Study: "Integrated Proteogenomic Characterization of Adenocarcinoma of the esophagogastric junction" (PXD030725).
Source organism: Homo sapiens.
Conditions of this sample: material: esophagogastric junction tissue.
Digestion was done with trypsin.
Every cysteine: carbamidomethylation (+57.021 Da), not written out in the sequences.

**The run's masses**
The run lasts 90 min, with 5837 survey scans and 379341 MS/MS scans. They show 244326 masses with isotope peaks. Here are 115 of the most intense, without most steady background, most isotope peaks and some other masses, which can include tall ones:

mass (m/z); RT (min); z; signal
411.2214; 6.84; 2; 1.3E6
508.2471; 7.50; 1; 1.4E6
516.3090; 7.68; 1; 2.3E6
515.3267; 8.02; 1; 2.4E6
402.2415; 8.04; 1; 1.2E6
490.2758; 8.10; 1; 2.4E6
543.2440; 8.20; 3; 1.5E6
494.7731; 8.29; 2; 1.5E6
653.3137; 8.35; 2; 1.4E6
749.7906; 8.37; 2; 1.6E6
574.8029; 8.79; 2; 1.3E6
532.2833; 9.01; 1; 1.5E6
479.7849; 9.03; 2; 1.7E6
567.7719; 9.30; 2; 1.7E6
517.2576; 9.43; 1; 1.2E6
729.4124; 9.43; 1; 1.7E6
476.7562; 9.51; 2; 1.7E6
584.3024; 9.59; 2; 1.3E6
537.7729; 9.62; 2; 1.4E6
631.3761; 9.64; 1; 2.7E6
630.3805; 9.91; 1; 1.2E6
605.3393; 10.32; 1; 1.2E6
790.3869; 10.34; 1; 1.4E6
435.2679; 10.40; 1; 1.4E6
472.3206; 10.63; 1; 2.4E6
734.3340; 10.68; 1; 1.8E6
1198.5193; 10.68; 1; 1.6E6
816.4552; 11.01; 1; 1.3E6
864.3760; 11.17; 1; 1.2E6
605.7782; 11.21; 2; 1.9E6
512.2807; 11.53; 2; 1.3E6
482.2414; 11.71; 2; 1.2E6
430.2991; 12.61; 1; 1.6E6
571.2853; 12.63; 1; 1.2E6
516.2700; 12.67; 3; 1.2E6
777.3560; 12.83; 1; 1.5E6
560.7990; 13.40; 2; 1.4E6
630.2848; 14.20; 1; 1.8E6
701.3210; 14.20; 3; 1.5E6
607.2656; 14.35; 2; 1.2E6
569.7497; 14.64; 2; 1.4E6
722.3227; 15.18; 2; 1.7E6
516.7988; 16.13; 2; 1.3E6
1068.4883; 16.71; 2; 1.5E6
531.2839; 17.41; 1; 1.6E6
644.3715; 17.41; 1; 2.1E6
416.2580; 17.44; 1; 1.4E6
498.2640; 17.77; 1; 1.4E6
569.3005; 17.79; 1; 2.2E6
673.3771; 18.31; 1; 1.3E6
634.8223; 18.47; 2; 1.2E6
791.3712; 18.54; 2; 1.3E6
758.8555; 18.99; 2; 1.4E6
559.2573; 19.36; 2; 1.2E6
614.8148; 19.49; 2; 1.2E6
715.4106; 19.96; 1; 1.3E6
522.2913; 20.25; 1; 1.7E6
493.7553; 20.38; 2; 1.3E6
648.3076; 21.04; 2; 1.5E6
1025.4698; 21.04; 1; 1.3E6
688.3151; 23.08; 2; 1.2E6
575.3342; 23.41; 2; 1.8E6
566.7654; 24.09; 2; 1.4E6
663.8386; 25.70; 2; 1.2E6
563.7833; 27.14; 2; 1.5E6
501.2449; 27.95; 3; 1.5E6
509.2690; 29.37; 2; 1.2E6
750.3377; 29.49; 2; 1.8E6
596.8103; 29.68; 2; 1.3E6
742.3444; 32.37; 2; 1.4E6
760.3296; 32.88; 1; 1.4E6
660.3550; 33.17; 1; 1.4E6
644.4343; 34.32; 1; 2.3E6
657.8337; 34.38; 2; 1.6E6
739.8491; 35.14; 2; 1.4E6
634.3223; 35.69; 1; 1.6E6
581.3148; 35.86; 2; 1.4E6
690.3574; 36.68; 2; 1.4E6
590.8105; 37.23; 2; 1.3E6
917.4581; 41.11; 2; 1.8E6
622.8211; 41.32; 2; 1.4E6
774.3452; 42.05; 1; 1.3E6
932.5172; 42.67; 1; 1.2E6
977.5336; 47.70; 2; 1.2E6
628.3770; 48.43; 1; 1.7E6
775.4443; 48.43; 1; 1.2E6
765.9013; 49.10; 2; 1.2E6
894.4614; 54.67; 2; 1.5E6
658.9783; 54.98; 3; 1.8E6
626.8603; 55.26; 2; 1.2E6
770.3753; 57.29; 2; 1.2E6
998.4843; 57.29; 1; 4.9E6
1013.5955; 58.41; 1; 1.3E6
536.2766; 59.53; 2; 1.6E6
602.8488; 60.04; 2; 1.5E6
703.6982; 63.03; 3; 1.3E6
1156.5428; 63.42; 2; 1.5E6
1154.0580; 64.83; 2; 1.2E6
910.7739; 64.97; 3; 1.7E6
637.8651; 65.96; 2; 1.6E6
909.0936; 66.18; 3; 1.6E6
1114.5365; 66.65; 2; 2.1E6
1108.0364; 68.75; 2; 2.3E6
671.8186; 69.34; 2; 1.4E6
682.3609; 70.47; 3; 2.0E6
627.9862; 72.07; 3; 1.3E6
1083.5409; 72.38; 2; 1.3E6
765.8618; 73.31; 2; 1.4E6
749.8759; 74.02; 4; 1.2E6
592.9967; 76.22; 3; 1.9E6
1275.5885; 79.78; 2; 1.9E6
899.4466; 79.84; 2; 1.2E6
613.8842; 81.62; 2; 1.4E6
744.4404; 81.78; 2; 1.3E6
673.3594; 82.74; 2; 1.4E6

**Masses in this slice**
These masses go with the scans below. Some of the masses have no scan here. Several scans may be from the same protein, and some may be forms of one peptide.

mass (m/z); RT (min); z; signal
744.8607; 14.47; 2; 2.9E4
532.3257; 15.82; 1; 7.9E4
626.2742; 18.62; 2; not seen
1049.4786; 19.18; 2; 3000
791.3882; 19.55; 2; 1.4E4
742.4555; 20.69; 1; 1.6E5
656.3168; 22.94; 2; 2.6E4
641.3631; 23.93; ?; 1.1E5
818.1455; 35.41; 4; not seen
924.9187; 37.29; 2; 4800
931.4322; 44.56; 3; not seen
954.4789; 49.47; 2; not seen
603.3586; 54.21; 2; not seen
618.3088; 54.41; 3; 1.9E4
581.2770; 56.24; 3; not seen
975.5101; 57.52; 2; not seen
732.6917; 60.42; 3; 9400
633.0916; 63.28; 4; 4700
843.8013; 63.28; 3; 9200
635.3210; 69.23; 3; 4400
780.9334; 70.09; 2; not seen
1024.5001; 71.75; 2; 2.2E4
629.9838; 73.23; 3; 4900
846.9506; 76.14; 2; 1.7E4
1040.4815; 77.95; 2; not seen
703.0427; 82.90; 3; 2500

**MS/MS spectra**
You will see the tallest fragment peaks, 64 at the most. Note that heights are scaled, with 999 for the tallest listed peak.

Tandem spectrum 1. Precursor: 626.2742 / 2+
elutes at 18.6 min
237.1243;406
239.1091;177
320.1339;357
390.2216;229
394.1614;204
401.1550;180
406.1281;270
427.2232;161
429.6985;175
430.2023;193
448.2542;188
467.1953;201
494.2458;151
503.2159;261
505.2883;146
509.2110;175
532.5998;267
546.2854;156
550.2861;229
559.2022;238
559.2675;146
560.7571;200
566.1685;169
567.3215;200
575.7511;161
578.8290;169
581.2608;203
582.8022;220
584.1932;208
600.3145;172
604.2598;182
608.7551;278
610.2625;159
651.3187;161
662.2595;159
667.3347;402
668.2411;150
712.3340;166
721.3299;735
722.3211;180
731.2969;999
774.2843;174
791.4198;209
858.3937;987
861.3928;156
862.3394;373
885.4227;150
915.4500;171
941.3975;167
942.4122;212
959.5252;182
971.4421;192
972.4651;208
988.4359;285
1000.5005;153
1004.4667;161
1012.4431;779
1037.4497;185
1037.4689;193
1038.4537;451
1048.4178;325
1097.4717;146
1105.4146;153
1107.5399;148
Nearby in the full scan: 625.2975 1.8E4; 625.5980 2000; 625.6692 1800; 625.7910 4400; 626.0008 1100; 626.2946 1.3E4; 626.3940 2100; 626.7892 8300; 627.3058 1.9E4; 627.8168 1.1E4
What each peak is: 721.3299: y6+ | 858.3937: y7+ +H | 429.6985: y7++ | 575.7511: y9++ +YE | 394.1614: b3+ +TYE | 731.2969: b6+ +HEA | 862.3394: b7+ +M | 1048.4178: b8+ +W | 237.1243: a2+ | 430.2023: y7++ isotope
Peptide: TYEHEAMWGK
Confidence: very high

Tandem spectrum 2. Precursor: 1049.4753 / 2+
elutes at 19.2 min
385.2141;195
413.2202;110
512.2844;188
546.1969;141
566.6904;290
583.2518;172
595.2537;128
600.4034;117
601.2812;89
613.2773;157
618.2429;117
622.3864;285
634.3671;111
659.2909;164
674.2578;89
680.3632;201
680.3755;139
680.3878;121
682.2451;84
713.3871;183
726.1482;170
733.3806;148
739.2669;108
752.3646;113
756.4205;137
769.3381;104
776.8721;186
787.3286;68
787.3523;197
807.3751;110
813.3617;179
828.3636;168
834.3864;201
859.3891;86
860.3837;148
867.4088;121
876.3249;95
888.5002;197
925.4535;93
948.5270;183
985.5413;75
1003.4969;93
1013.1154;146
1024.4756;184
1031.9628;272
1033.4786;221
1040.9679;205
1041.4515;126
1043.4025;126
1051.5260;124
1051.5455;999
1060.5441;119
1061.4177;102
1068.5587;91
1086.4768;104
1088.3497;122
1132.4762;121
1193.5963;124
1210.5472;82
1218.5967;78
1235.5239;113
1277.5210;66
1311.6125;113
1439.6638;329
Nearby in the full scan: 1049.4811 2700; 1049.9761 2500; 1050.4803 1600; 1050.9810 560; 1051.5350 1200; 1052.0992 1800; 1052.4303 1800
What each peak is: 413.2202: y3+ +HEK | 512.2844: y4+ +V | 680.3755: y6+ +PA | 1311.6125: y12+ | 1439.6638: y13+ +Q | 776.8721: y14++ +L | 546.1969: b5+ | 659.2909: b6+ +L | 787.3523: b7+ +Q | 769.3381: b7-H2O+ | 1040.9679: prec-NH3++
Peptide: GETEELQANACTNPAVHEK
Confidence: high

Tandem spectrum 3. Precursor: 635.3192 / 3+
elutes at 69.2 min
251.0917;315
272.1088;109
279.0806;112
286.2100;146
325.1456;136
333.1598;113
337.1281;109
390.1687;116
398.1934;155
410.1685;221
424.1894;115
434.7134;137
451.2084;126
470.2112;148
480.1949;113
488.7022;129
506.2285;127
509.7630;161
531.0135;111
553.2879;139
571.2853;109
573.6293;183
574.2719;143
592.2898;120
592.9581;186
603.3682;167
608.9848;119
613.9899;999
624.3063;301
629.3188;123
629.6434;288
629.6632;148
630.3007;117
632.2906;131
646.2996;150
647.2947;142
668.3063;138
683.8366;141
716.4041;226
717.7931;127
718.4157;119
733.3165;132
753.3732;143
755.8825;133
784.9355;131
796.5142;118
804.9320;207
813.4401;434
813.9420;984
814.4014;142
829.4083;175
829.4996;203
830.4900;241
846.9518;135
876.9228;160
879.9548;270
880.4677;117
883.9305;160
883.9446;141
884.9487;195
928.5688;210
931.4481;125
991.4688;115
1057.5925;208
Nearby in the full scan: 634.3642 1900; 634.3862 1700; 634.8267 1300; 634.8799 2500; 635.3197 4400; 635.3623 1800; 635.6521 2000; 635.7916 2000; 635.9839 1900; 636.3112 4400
What each peak is: 716.4041: y6+ | 829.4996: y7+ +L | 928.5688: y8+ +V | 1057.5925: y9+ +E | 784.9355: y14++ | 813.4401: y15++ +G | 279.0806: b2+ +MM[+15.9949] | 424.1894: b8++ | 488.7022: b9++ +E | 804.9320: y15-NH3++ | 646.2996: b7-CH4SO+ | 251.0917: a2+ | 613.9899: prec-CH4SO+++ | 629.3188: prec-H2O+++ | 629.6434: prec-NH3+++
Peptide: MM[+15.9949]GGLGFHEVLNNLISR
Confidence: low
Not ruled out: M[+15.9949]MGGLGFHEVLNNLISR (low)

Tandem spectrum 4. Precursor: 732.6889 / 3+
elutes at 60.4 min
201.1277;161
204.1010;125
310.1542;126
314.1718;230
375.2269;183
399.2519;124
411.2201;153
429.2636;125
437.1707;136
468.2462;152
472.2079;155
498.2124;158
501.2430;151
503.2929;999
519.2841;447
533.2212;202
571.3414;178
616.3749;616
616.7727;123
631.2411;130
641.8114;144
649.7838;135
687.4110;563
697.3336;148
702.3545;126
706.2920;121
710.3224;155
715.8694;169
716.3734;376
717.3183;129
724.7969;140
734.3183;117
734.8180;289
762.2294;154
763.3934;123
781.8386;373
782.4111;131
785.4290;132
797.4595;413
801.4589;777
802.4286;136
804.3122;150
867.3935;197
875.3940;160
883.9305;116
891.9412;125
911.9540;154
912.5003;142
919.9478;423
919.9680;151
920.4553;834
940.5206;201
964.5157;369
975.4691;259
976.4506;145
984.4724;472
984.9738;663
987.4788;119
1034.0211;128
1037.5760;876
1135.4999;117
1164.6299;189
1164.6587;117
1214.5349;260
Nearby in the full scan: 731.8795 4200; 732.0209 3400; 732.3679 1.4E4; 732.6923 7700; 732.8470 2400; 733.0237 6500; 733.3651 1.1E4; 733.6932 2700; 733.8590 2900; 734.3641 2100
What each peak is: 503.2929: y4+ | 616.3749: y5+ +L | 687.4110: y6+ +A | 801.4589: y7+ +N | 964.5157: y8+ +Y | 1164.6299: y10+ +SL | 715.8694: y12++ +HE | 919.9478: y16++ | 984.4724: y17++ +E | 616.7727: b11++ | 975.4691: y17-H2O++ | 498.2124: b5-H2O+ | 1214.5349: b11-H2O+ | 781.8386: b14-H2O++ | 920.4553: y16++ isotope | 984.9738: y17++ isotope
Peptide: EVEGTSYHESLYNALQSLR
Confidence: very high

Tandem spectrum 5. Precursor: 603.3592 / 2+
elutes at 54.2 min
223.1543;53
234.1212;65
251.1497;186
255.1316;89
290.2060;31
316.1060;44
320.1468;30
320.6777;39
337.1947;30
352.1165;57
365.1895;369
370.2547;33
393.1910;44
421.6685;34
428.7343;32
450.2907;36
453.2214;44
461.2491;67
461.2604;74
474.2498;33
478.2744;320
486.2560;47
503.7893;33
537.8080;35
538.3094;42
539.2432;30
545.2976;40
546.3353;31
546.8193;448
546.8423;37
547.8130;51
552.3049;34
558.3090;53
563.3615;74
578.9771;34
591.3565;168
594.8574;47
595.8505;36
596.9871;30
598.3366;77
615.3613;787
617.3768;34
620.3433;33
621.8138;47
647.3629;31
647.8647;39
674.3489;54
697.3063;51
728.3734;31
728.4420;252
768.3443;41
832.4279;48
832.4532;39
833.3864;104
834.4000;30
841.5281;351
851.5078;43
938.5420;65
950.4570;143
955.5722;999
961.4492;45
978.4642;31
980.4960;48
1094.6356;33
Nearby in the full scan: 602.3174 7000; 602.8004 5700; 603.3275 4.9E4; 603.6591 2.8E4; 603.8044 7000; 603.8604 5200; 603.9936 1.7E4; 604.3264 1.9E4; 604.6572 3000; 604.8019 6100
What each peak is: 615.3613: y5+ | 728.4420: y6+ +I | 841.5281: y7+ +L | 955.5722: y8+ +N | 546.8193: y9++ +H | 251.1497: b2+ +IH | 365.1895: b3+ +N | 478.2744: b4+ +L | 591.3565: b5+ +I | 598.3366: y5-NH3+ | 938.5420: y8-NH3+ | 538.3094: y9-NH3++ | 461.2491: b4-NH3+ | 223.1543: a2+ | 337.1947: a3+ | 563.3615: a5+
Peptide: IHNLIPVMLR
Confidence: very high

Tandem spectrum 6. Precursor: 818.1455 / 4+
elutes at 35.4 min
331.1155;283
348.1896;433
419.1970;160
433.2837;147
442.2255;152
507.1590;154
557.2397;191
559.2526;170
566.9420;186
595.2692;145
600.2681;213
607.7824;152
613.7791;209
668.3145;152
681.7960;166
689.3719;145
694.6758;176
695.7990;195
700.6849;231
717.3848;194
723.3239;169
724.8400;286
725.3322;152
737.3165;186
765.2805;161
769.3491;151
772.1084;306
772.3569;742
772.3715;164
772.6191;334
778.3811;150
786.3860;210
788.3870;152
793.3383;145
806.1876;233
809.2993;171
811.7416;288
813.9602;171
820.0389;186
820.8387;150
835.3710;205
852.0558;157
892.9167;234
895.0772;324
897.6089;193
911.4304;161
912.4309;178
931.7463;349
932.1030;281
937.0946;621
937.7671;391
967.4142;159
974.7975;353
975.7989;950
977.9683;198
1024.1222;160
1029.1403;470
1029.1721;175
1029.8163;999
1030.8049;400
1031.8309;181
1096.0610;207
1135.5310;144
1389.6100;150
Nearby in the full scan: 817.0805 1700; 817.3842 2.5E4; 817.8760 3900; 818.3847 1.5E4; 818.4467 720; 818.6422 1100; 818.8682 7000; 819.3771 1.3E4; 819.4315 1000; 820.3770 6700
What each peak is: 835.3710: y6+ | 937.0946: y23+++ | 974.7975: y24+++ +L | 1029.1403: y25+++ +Y | 772.1084: y25++++ | 348.1896: b3+ +ALY | 717.3848: b6+ +LQQ | 912.4309: b15++ | 778.3811: b13-H2O++ | 772.3569: y25++++ isotope
Peptide: ALYLQQRPEDETELHPTLNADDQECKR
Confidence: low

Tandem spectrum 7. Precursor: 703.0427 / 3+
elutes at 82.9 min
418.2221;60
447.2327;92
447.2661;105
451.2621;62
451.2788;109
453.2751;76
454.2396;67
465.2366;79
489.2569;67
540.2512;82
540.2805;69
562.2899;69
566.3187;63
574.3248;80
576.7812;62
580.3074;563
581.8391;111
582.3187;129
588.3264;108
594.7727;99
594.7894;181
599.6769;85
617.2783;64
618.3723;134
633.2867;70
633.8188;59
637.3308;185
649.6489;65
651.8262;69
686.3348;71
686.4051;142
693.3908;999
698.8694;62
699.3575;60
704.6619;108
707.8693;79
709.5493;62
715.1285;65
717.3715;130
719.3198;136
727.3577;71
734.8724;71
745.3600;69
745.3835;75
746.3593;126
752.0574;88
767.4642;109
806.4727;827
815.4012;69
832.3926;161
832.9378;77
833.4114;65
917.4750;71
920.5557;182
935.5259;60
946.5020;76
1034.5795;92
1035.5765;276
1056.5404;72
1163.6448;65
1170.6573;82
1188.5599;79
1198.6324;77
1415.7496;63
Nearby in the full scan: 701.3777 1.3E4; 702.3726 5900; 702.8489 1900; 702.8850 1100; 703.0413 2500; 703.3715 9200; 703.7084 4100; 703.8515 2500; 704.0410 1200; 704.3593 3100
What each peak is: 451.2621: y3+ +IYR | 580.3074: y4+ +E | 693.3908: y5+ +L | 806.4727: y6+ +L | 1034.5795: y8+ +DL | 946.5020: y16++ | 745.3835: b7+ | 832.3926: b8+ +S | 1188.5599: b11+ +LQD | 594.7894: b11++ | 707.8693: b13++ +LL | 562.2899: y4-H2O+ | 451.2788: y7-H2O++ | 727.3577: b7-H2O+ | 698.8694: b13-H2O++ | 699.3575: b13-NH3++ | 717.3715: a7+
Peptide: SKEETGISLQDLLLEIYR
Confidence: very high

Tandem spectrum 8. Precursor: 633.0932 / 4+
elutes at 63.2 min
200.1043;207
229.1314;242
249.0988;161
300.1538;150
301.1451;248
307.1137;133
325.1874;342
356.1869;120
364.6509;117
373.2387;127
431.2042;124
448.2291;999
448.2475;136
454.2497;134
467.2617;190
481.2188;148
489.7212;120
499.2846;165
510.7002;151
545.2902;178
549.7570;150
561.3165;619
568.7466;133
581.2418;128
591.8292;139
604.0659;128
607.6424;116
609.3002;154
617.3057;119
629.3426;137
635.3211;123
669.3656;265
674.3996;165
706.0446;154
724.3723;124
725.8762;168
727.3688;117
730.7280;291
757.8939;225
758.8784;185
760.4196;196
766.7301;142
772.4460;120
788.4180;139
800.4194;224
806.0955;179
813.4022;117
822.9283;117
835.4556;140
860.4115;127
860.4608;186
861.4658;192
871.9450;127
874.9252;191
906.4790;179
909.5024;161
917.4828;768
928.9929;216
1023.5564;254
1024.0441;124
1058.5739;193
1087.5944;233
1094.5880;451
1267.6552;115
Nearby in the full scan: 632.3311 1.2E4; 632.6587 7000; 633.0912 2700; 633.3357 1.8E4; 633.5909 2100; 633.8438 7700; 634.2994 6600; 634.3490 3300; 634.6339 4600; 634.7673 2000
What each peak is: 448.2291: y4+ | 561.3165: y5+ +I | 674.3996: y6+ +L | 860.4608: y8+ +GE | 917.4828: y9+ +G | 1087.5944: y11+ +GI | 669.3656: y13++ +HL | 1058.5739: y20++ | 706.0446: y20+++ | 806.0955: y23+++ +TQA | 835.4556: b16++ | 229.1314: y2-NH3+ | 431.2042: y4-NH3+ | 591.8292: y12-H2O++ | 325.1874: b3-H2O+ | 467.2617: b5-H2O+ | 300.1538: int. AVE | 861.4658: y8+ isotope
Peptide: LTQAAVETHLQHLGIGGELIMAAR
Confidence: high

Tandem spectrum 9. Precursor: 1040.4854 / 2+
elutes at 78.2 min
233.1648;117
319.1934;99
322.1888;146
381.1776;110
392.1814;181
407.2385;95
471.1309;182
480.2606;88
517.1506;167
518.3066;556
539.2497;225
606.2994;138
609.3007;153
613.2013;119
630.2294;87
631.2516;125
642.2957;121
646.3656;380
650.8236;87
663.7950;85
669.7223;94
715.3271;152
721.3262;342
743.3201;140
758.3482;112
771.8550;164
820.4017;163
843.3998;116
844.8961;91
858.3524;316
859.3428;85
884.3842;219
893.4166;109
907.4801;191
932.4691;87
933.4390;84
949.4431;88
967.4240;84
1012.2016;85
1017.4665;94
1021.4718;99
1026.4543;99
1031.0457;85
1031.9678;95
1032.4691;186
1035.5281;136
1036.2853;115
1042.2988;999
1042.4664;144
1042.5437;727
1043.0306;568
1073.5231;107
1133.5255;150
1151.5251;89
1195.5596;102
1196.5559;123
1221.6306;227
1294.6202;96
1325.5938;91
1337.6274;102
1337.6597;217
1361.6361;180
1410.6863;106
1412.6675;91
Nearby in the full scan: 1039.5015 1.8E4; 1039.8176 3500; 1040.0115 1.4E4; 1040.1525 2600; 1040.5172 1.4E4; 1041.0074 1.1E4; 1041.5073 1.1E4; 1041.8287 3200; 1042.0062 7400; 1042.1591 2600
What each peak is: 322.1888: y2+ +FR | 518.3066: y4+ +PV | 646.3656: y5+ +Q | 907.4801: y7+ +NF | 1035.5281: y8+ +Q | 1195.5596: y9+ +C | 1294.6202: y10+ +V | 392.1814: b3+ +YEV | 539.2497: b4+ +F | 884.3842: b7+ +MDV | 949.4431: y15-H2O++ | 1196.5559: y9+ isotope
Peptide: YEVFMDVCQNFQPVFR at M+1
Confidence: very high

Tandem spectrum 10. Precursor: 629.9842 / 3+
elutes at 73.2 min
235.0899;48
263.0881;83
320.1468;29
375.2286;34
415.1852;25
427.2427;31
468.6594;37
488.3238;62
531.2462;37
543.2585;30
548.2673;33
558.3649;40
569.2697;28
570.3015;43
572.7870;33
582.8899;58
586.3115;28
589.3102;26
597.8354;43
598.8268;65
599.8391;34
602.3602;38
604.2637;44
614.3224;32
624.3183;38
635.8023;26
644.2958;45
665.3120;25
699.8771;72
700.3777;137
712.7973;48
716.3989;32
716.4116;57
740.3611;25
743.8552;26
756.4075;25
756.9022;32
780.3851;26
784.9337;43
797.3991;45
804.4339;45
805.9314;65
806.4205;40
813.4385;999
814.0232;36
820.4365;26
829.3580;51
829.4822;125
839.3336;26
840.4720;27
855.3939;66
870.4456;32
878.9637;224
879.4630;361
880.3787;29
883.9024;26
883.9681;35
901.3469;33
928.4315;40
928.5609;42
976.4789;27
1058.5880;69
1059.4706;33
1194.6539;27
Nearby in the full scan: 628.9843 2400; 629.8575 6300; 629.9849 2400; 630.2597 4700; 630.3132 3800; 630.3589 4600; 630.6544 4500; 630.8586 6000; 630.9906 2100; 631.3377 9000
What each peak is: 375.2286: y3+ +ISR | 488.3238: y4+ +L | 602.3602: y5+ +N | 716.3989: y6+ +N | 829.4822: y7+ +L | 928.5609: y8+ +V | 1194.6539: y10+ +HE | 597.8354: y10++ | 699.8771: y12++ +GF | 756.4075: y13++ +L | 784.9337: y14++ +G | 813.4385: y15++ +G | 878.9637: y16++ +M | 586.3115: y16+++ | 263.0881: b2+ +MM | 1059.4706: b10+ | 589.3102: y10-NH3++ | 804.4339: y15-H2O++ | 870.4456: y16-NH3++ | 235.0899: a2+ | 624.3183: prec-NH3+++ | 756.9022: y13++ isotope | 879.4630: y16++ isotope
Peptide: MMGGLGFHEVLNNLISR
Confidence: very high

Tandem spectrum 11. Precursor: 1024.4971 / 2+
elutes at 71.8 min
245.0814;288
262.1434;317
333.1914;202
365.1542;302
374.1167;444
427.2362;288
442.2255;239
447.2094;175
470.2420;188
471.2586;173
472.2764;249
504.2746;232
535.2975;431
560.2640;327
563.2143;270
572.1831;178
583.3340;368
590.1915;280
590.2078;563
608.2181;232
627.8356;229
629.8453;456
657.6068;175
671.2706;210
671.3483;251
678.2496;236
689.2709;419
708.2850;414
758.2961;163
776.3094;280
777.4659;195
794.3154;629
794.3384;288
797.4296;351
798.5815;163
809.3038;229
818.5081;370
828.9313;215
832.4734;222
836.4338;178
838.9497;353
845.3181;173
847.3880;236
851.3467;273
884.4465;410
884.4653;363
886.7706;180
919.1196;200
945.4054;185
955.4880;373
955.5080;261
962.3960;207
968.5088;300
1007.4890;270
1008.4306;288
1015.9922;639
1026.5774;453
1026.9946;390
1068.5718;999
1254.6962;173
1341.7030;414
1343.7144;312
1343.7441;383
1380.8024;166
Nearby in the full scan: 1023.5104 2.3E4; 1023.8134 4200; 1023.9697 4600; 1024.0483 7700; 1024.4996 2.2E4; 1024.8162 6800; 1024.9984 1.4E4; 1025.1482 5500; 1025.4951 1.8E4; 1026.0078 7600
What each peak is: 333.1914: y3+ +ASR | 470.2420: y4+ +H | 583.3340: y5+ +I | 797.4296: y7+ +DV | 884.4653: y8+ +S | 955.4880: y9+ +A | 1068.5718: y10+ +L | 1254.6962: y12+ +SV | 627.8356: y12++ | 1341.7030: y13+ +S | 671.3483: y13++ | 245.0814: b2+ +DE | 374.1167: b3+ +E | 608.2181: b5+ +FS | 794.3154: b7+ +VS | 828.9313: y16-H2O++ | 590.2078: b5-H2O+ | 689.2709: b6-H2O+ | 776.3094: b7-H2O+ | 962.3960: b9-H2O+ | 1015.9922: prec-NH3++
Peptide: DEEFSVSSVLASDVIHASR
Confidence: very high

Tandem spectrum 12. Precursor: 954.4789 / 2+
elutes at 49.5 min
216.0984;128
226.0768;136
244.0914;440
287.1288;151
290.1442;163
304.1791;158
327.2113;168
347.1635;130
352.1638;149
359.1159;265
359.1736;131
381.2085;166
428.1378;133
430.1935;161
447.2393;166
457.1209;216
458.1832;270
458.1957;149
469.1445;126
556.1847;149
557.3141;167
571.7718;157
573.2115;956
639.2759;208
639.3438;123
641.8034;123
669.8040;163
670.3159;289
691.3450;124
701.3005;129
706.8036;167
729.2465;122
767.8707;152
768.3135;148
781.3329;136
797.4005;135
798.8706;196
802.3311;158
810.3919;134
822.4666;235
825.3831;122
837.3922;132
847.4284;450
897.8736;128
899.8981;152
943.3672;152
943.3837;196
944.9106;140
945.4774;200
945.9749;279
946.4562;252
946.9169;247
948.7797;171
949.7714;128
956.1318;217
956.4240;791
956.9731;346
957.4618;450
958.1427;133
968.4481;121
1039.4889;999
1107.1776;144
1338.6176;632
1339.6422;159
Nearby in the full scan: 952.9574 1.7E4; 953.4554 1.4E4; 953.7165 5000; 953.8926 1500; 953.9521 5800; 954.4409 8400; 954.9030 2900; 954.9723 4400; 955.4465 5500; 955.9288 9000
What each peak is: 381.2085: y3+ +SFK | 822.4666: y7+ | 847.4284: y15++ | 352.1638: b3+ +VDH | 639.2759: b6+ +TGE | 802.3311: b7+ +Y | 691.3450: b13-H2O++ | 798.8706: b15-H2O++ | 945.4774: prec-H2O++ | 945.9749: prec-NH3++
Peptide: VDHTGEYGNLVTIQSFK
Confidence: high

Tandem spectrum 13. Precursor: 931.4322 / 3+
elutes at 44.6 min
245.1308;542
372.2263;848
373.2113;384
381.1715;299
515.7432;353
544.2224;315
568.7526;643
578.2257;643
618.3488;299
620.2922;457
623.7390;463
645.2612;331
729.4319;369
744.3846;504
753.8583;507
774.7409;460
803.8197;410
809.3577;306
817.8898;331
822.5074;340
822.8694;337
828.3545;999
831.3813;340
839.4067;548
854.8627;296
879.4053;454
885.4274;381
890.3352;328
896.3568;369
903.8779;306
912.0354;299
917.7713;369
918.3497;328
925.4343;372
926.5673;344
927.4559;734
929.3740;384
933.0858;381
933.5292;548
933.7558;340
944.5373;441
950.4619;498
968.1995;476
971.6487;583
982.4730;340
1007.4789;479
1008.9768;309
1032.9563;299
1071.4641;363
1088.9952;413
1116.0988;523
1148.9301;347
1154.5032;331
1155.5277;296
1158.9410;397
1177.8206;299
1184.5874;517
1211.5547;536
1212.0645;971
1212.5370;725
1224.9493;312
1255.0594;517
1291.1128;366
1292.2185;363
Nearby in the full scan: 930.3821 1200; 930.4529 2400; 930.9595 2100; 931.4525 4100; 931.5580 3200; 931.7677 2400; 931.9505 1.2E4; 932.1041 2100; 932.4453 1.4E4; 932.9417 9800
What each peak is: 372.2263: y4+ | 729.4319: y7+ +IMI | 950.4619: y19++ | 1291.1128: y25++ | 803.8197: b17++ | 903.8779: b19++ +TV | 1088.9952: b22++ +QEI | 1154.5032: b23++ +M | 381.1715: b8-NH3++ | 645.2612: b14-H2O++ | 925.4343: prec-H2O+++
Peptide: GGPPGQFHDNAN[+0.9840]GGQNGTVQEIMIPAGK
Confidence: very low
Not ruled out: GGPPGQFHDNANGGQN[+0.9840]GTVQEIMIPAGK (very low)

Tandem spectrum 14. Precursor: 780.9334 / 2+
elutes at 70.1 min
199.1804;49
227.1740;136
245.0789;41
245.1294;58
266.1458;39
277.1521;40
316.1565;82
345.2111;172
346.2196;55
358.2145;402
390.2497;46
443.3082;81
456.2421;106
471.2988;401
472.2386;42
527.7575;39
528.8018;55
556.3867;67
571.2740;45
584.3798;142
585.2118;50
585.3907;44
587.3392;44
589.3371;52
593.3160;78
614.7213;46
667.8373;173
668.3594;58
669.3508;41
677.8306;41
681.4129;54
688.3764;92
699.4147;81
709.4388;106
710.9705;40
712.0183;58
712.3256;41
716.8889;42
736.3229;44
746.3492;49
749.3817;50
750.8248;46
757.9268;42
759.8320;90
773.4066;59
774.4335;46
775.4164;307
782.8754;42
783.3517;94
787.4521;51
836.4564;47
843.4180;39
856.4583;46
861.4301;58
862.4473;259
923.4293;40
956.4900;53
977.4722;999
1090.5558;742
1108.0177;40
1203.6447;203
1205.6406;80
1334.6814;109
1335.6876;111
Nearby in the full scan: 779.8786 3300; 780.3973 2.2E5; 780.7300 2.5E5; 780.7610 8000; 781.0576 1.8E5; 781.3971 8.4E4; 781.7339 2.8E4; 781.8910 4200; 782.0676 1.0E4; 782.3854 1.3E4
What each peak is: 345.2111: y3+ +PTK | 587.3392: y5+ +LE | 775.4164: y7+ +ST | 862.4473: y8+ +S | 977.4722: y9+ +D | 1090.5558: y10+ +I | 1203.6447: y11+ +L | 1334.6814: y12+ +M | 667.8373: y12++ | 227.1740: b2+ +LL | 358.2145: b3+ +M | 471.2988: b4+ +L | 584.3798: b5+ +I | 699.4147: b6+ +D | 456.2421: y4-H2O+ | 593.3160: y11-H2O++ | 199.1804: a2+ | 556.3867: a5+ | 245.1294: int. LM | 1335.6876: y12+ isotope
Peptide: LLMLIDSSTLEPTK
Confidence: very high

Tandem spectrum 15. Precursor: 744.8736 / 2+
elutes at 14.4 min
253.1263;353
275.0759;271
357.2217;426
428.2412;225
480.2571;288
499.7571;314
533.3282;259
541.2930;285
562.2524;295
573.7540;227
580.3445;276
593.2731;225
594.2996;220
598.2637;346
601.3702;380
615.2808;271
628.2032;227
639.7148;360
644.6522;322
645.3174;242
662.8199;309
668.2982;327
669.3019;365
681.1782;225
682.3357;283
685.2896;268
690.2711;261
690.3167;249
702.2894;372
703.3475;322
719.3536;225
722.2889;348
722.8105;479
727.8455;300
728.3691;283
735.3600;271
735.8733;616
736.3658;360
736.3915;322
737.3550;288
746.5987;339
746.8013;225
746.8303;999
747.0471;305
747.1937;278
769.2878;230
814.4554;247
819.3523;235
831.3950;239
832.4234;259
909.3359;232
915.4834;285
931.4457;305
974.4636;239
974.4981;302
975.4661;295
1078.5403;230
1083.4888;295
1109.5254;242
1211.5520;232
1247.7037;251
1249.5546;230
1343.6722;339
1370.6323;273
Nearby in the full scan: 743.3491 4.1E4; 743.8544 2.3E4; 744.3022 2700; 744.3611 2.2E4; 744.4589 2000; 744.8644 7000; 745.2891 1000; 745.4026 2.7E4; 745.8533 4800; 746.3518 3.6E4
What each peak is: 814.4554: y8+ | 974.4636: y9+ +C | 931.4457: b9+ | 615.2808: b12++ +NPS | 541.2930: y5-NH3+ | 1211.5520: b12-H2O+ | 662.8199: b13-H2O++ | 735.8733: prec-H2O++ | 736.3658: prec-NH3++ | 975.4661: y9+ isotope
Peptide: KLDASCAANNPSLK
Confidence: high

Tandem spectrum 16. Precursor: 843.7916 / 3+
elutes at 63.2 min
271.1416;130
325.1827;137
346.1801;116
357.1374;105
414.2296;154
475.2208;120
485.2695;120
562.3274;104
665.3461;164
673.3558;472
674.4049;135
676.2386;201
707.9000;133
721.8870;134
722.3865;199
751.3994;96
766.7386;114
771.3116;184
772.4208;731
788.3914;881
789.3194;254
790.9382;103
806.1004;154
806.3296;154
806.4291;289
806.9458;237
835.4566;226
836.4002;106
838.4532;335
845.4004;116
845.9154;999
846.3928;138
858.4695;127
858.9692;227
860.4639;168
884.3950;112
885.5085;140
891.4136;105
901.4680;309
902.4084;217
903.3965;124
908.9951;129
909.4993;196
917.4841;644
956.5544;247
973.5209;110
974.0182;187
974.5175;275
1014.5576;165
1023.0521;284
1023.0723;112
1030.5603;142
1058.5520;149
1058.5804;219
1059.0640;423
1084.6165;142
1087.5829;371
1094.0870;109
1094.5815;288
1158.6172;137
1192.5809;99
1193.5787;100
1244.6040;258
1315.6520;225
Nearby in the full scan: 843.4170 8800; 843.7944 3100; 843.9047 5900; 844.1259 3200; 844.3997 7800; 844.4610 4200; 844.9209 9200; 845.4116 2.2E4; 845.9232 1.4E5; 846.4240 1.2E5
The same neutral mass as scan 8, in a different charge state and at about the same time. Recurring here: that scan's b16++, y6+, y8+, y9+, y11+, y20++ and y23+++.
What each peak is: 674.4049: y6+ | 860.4639: y8+ +GE | 917.4841: y9+ +G | 1030.5603: y10+ +I | 1087.5829: y11+ +G | 858.4695: y16++ | 908.9951: y17++ +T | 973.5209: y18++ +E | 1023.0521: y19++ +V | 1058.5804: y20++ +A | 1094.0870: y21++ +A | 806.1004: y23+++ +TQ | 414.2296: b4+ | 485.2695: b5+ +A | 665.3461: b12++ | 721.8870: b13++ +L | 806.9458: b15++ +GI | 835.4566: b16++ +G | 1014.5576: y19-NH3++ | 325.1827: b3-H2O+ | 271.1416: int. QAA | 722.3865: b13++ isotope | 806.4291: y23+++ isotope | 858.9692: y16++ isotope | 909.4993: y17++ isotope | 974.0182: y18++ isotope | 974.5175: y18++ 2nd isotope
Peptide: LTQAAVETHLQHLGIGGELIMAAR
Confidence: very high

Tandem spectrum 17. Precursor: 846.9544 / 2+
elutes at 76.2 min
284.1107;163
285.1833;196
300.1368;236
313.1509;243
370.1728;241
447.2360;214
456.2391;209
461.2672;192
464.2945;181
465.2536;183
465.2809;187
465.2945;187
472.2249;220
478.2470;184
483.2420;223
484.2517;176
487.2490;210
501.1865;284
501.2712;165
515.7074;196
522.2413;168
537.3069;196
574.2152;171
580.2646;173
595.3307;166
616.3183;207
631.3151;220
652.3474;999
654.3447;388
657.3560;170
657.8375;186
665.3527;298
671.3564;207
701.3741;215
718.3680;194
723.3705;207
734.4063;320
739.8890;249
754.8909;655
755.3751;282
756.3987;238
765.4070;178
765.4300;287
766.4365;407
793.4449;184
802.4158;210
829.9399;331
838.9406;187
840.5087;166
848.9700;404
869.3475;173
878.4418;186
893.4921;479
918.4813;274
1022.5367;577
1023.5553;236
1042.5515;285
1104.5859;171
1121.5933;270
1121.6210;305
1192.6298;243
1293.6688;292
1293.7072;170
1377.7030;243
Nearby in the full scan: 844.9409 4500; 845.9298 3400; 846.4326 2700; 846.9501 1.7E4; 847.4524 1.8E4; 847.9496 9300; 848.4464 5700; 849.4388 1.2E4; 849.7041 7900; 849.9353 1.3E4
What each peak is: 464.2945: y4+ | 595.3307: y5+ +M | 652.3474: y6+ +G | 765.4300: y7+ +I | 893.4921: y8+ +Q | 1022.5367: y9+ +E | 1121.5933: y10+ +V | 1192.6298: y11+ +A | 1293.6688: y12+ +T | 754.8909: y14++ +QS | 501.2712: b5+ | 1104.5859: y10-NH3+ | 802.4158: y15-H2O++ | 654.3447: b7-NH3+ | 1023.5553: b10-H2O+
Peptide: ALQSTAVEQIGMFLGK
Confidence: very high

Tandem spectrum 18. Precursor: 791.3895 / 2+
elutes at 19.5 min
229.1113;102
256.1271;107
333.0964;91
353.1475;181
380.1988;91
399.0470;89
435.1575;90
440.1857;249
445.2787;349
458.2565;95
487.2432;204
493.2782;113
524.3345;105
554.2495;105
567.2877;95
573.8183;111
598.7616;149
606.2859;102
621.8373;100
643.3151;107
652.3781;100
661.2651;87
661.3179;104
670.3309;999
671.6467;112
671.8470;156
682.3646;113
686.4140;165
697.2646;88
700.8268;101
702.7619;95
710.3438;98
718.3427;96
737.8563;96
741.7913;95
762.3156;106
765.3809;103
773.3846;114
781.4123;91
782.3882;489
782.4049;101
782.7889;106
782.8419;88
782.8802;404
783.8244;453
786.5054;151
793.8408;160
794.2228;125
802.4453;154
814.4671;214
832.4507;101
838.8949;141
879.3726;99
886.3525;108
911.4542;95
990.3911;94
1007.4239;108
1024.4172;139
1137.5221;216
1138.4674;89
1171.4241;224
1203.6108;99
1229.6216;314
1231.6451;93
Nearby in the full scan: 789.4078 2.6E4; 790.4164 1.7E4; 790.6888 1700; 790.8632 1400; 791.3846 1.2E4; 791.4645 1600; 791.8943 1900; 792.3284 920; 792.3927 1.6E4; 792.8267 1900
What each peak is: 445.2787: y4+ | 686.4140: y6+ +QL | 814.4671: y7+ +Q | 670.3309: y12++ | 380.1988: b3+ +ELH | 1024.4172: b9+ | 1137.5221: b10+ +L | 661.3179: b12++ +AL | 718.3427: b13++ +N | 440.1857: b8-NH3++ | 1007.4239: b9-NH3+ | 782.3882: prec-H2O++ | 782.8802: prec-NH3++
Peptide: ELHDSEGQQLALNK
Confidence: very high

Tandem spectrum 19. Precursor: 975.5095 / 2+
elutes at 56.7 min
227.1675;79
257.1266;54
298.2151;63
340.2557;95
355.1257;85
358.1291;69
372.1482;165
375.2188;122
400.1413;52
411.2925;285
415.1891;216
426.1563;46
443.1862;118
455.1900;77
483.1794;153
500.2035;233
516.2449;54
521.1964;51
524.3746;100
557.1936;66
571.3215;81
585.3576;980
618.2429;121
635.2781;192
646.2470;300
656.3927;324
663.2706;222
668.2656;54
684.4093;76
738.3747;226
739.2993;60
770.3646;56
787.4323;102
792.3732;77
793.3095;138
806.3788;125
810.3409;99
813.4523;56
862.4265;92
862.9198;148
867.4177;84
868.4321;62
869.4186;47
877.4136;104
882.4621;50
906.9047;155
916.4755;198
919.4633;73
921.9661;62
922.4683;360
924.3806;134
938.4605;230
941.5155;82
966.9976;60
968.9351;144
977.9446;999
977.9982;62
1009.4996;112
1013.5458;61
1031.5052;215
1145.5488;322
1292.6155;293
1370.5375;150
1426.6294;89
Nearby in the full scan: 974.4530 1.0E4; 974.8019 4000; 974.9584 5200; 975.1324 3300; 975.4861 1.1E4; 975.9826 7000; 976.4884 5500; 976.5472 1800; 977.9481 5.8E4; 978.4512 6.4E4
What each peak is: 738.3747: y6+ | 867.4177: y7+ +E | 938.4605: y8+ +A | 1009.4996: y9+ +A | 1426.6294: y12+ +CEQ | 770.3646: y13++ +I | 862.4265: y15++ +LA | 340.2557: b3+ +ILL | 411.2925: b4+ +A | 524.3746: b5+ +I | 684.4093: b6+ +C | 813.4523: b7+ +E | 941.5155: b8+ +Q | 966.9976: prec-NH3++
Peptide: ILLAICEQAAETNNVYK
Confidence: very high

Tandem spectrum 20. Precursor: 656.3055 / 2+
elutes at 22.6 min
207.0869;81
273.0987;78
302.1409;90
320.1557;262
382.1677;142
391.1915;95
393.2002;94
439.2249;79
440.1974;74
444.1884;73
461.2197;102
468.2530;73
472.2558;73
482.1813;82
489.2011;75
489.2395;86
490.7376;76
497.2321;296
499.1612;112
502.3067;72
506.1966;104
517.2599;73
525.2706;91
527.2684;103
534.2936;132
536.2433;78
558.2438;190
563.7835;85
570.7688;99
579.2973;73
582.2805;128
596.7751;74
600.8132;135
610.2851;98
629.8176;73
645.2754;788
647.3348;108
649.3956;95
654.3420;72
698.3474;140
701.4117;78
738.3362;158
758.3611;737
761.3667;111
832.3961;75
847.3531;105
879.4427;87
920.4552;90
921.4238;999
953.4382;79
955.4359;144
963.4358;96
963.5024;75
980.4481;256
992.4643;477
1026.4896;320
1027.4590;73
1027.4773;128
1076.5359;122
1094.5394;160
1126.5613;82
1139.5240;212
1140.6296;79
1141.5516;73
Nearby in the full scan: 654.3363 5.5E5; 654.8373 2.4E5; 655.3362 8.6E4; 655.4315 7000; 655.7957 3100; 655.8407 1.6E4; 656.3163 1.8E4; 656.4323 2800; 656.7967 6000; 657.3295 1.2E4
What each peak is: 558.2438: y4+ | 645.2754: y5+ +S | 758.3611: y6+ +I | 921.4238: y7+ +Y | 461.2197: y7++ | 992.4643: y8+ +A | 1139.5240: y9+ +F | 320.1557: b3+ +ATF | 391.1915: b4+ +A | 536.2433: b5-H2O+
Peptide: ATFAYISNCHK
Confidence: very high

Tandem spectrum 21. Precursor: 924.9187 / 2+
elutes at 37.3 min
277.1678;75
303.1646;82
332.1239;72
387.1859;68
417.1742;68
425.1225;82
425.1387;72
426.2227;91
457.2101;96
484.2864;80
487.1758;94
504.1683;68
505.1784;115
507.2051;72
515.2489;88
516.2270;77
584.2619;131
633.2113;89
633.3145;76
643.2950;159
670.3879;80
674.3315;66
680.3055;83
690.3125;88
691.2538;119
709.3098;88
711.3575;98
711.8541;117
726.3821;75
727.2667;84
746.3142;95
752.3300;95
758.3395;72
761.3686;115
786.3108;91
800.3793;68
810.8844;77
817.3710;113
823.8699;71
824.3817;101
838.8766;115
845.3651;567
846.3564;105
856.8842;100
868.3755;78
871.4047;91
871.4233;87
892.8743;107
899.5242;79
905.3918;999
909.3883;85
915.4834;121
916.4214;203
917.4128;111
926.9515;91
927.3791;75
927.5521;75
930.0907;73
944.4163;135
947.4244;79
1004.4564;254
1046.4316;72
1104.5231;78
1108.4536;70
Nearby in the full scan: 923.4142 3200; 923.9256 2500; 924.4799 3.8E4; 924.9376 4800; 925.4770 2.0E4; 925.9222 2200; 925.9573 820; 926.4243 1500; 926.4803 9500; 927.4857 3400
What each peak is: 905.3918: y8+ | 1004.4564: y9+ +V | 823.8699: y15++ | 332.1239: b3+ +MAE | 504.1683: b5+ +GD | 633.2113: b6+ +E | 845.3651: b8+ +LV | 817.3710: a8+
Peptide: MAEGDELVVPETSDNSR
Confidence: high

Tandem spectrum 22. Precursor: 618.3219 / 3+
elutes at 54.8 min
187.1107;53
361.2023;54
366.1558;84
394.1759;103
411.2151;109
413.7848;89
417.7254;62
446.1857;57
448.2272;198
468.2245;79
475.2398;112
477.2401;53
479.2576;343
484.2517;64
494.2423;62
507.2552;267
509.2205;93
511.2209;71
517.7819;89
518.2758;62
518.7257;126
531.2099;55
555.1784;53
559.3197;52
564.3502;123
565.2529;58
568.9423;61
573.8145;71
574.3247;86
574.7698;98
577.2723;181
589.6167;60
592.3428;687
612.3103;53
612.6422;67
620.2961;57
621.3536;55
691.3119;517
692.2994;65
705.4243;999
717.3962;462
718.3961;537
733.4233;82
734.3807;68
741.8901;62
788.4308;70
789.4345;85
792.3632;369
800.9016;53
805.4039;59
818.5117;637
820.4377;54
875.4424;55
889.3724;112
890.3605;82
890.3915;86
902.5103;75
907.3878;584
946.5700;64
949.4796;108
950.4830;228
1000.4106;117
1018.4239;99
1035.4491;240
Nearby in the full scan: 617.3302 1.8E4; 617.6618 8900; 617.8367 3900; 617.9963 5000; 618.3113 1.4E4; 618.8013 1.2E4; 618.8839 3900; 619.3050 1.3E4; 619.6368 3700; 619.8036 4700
What each peak is: 361.2023: y2+ +WR | 448.2272: y3+ +S | 577.2723: y4+ +E | 691.3119: y5+ +N | 792.3632: y6+ +T | 907.3878: y7+ +D | 1035.4491: y8+ +Q | 574.7698: y9++ +L | 479.2576: b4+ | 592.3428: b5+ +I | 705.4243: b6+ +L | 818.5117: b7+ +L | 946.5700: b8+ +Q | 889.3724: y7-H2O+ | 890.3605: y7-NH3+ | 1018.4239: y8-NH3+ | 509.2205: y8-H2O++ | 564.3502: a5+ | 612.3103: prec-H2O+++ | 612.6422: prec-NH3+++
Peptide: LIHDILLQDTNESWR
Confidence: very high

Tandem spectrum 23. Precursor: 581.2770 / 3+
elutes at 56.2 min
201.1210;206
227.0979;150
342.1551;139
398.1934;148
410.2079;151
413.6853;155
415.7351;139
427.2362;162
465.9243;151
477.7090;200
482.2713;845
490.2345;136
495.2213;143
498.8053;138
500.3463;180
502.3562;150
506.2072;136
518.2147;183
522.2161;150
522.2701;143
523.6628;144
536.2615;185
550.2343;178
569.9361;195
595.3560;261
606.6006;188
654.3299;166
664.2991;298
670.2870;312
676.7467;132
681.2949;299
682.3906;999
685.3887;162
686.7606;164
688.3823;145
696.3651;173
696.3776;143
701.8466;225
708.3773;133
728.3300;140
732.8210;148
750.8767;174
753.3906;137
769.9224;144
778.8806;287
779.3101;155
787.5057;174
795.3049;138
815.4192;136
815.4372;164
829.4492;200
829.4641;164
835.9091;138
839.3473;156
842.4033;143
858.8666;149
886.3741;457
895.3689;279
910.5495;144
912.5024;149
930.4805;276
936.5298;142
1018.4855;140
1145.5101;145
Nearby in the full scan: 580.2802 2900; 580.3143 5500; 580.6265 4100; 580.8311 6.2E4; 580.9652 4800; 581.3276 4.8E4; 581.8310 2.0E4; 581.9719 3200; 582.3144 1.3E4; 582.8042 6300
What each peak is: 482.2713: y4+ | 595.3560: y5+ +I | 682.3906: y6+ +S | 829.4641: y7+ +F | 681.2949: b7+ | 912.5024: y8-H2O+ | 522.2701: y9-H2O++ | 895.3689: b9-H2O+
Peptide: WGPPGGEMTFSIPTHK
Confidence: moderate

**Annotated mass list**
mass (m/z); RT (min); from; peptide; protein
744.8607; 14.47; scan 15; KLDASCAANNPSLK; ATM
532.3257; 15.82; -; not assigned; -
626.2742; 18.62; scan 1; TYEHEAMWGK; ATM
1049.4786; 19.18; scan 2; GETEELQANACTNPAVHEK; COQ3
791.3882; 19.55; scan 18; ELHDSEGQQLALNK; CDC42BPA
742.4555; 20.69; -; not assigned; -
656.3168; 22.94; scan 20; ATFAYISNCHK; ATM
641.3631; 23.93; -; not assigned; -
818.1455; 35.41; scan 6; ALYLQQRPEDETELHPTLNADDQECKR (uncertain); ATM, if the peptide is right
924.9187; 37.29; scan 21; MAEGDELVVPETSDNSR; CDC42BPA
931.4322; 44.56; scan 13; GGPPGQFHDNAN[+0.9840]GGQNGTVQEIMIPAGK (only a guess); KHSRP, if the peptide is right
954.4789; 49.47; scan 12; VDHTGEYGNLVTIQSFK; ATM
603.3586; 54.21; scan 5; IHNLIPVMLR; COQ8A
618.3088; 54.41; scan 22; LIHDILLQDTNESWR; ATM
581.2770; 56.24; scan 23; WGPPGGEMTFSIPTHK (uncertain); KHSRP, if the peptide is right
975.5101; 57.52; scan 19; ILLAICEQAAETNNVYK; ATM
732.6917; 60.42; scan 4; EVEGTSYHESLYNALQSLR; ATM
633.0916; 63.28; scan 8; LTQAAVETHLQHLGIGGELIMAAR; COQ8A
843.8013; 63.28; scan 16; LTQAAVETHLQHLGIGGELIMAAR; COQ8A
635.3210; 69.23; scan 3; MM[+15.9949]GGLGFHEVLNNLISR (site uncertain); ATM
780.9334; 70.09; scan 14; LLMLIDSSTLEPTK; ATM
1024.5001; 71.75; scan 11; DEEFSVSSVLASDVIHASR; CDC42BPA
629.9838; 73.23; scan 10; MMGGLGFHEVLNNLISR; ATM
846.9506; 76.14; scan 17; ALQSTAVEQIGMFLGK; COQ8A
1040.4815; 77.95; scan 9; YEVFMDVCQNFQPVFR at M+1; ATM
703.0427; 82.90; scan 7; SKEETGISLQDLLLEIYR; ATM

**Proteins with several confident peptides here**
- Scans 1, 3, 4, 7, 9, 10, 12, 14, 15, 19, 20 and 22: 11 peptides of Serine-protein kinase ATM (ATM, Q13315). These scans cover residues 927-940, 1388-1398, 1418-1434, 1845-1859, 1993-2010, 2035-2044, 2118-2136, 2318-2331, 2531-2547, 2671-2687 and 2817-2832 of its 3056 residues. Scan 6 may belong here too.
- Scans 5, 8, 16 and 17: 3 peptides of Atypical kinase COQ8A, mitochondrial (COQ8A, Q8NI60). These scans cover residues 18-57 and 587-596 of its 647 residues.
- Scans 11, 18 and 21: 3 peptides of Serine/threonine-protein kinase MRCK alpha (CDC42BPA, Q5VT25). These scans cover residues 721-734, 1138-1156 and 1515-1531 of its 1732 residues.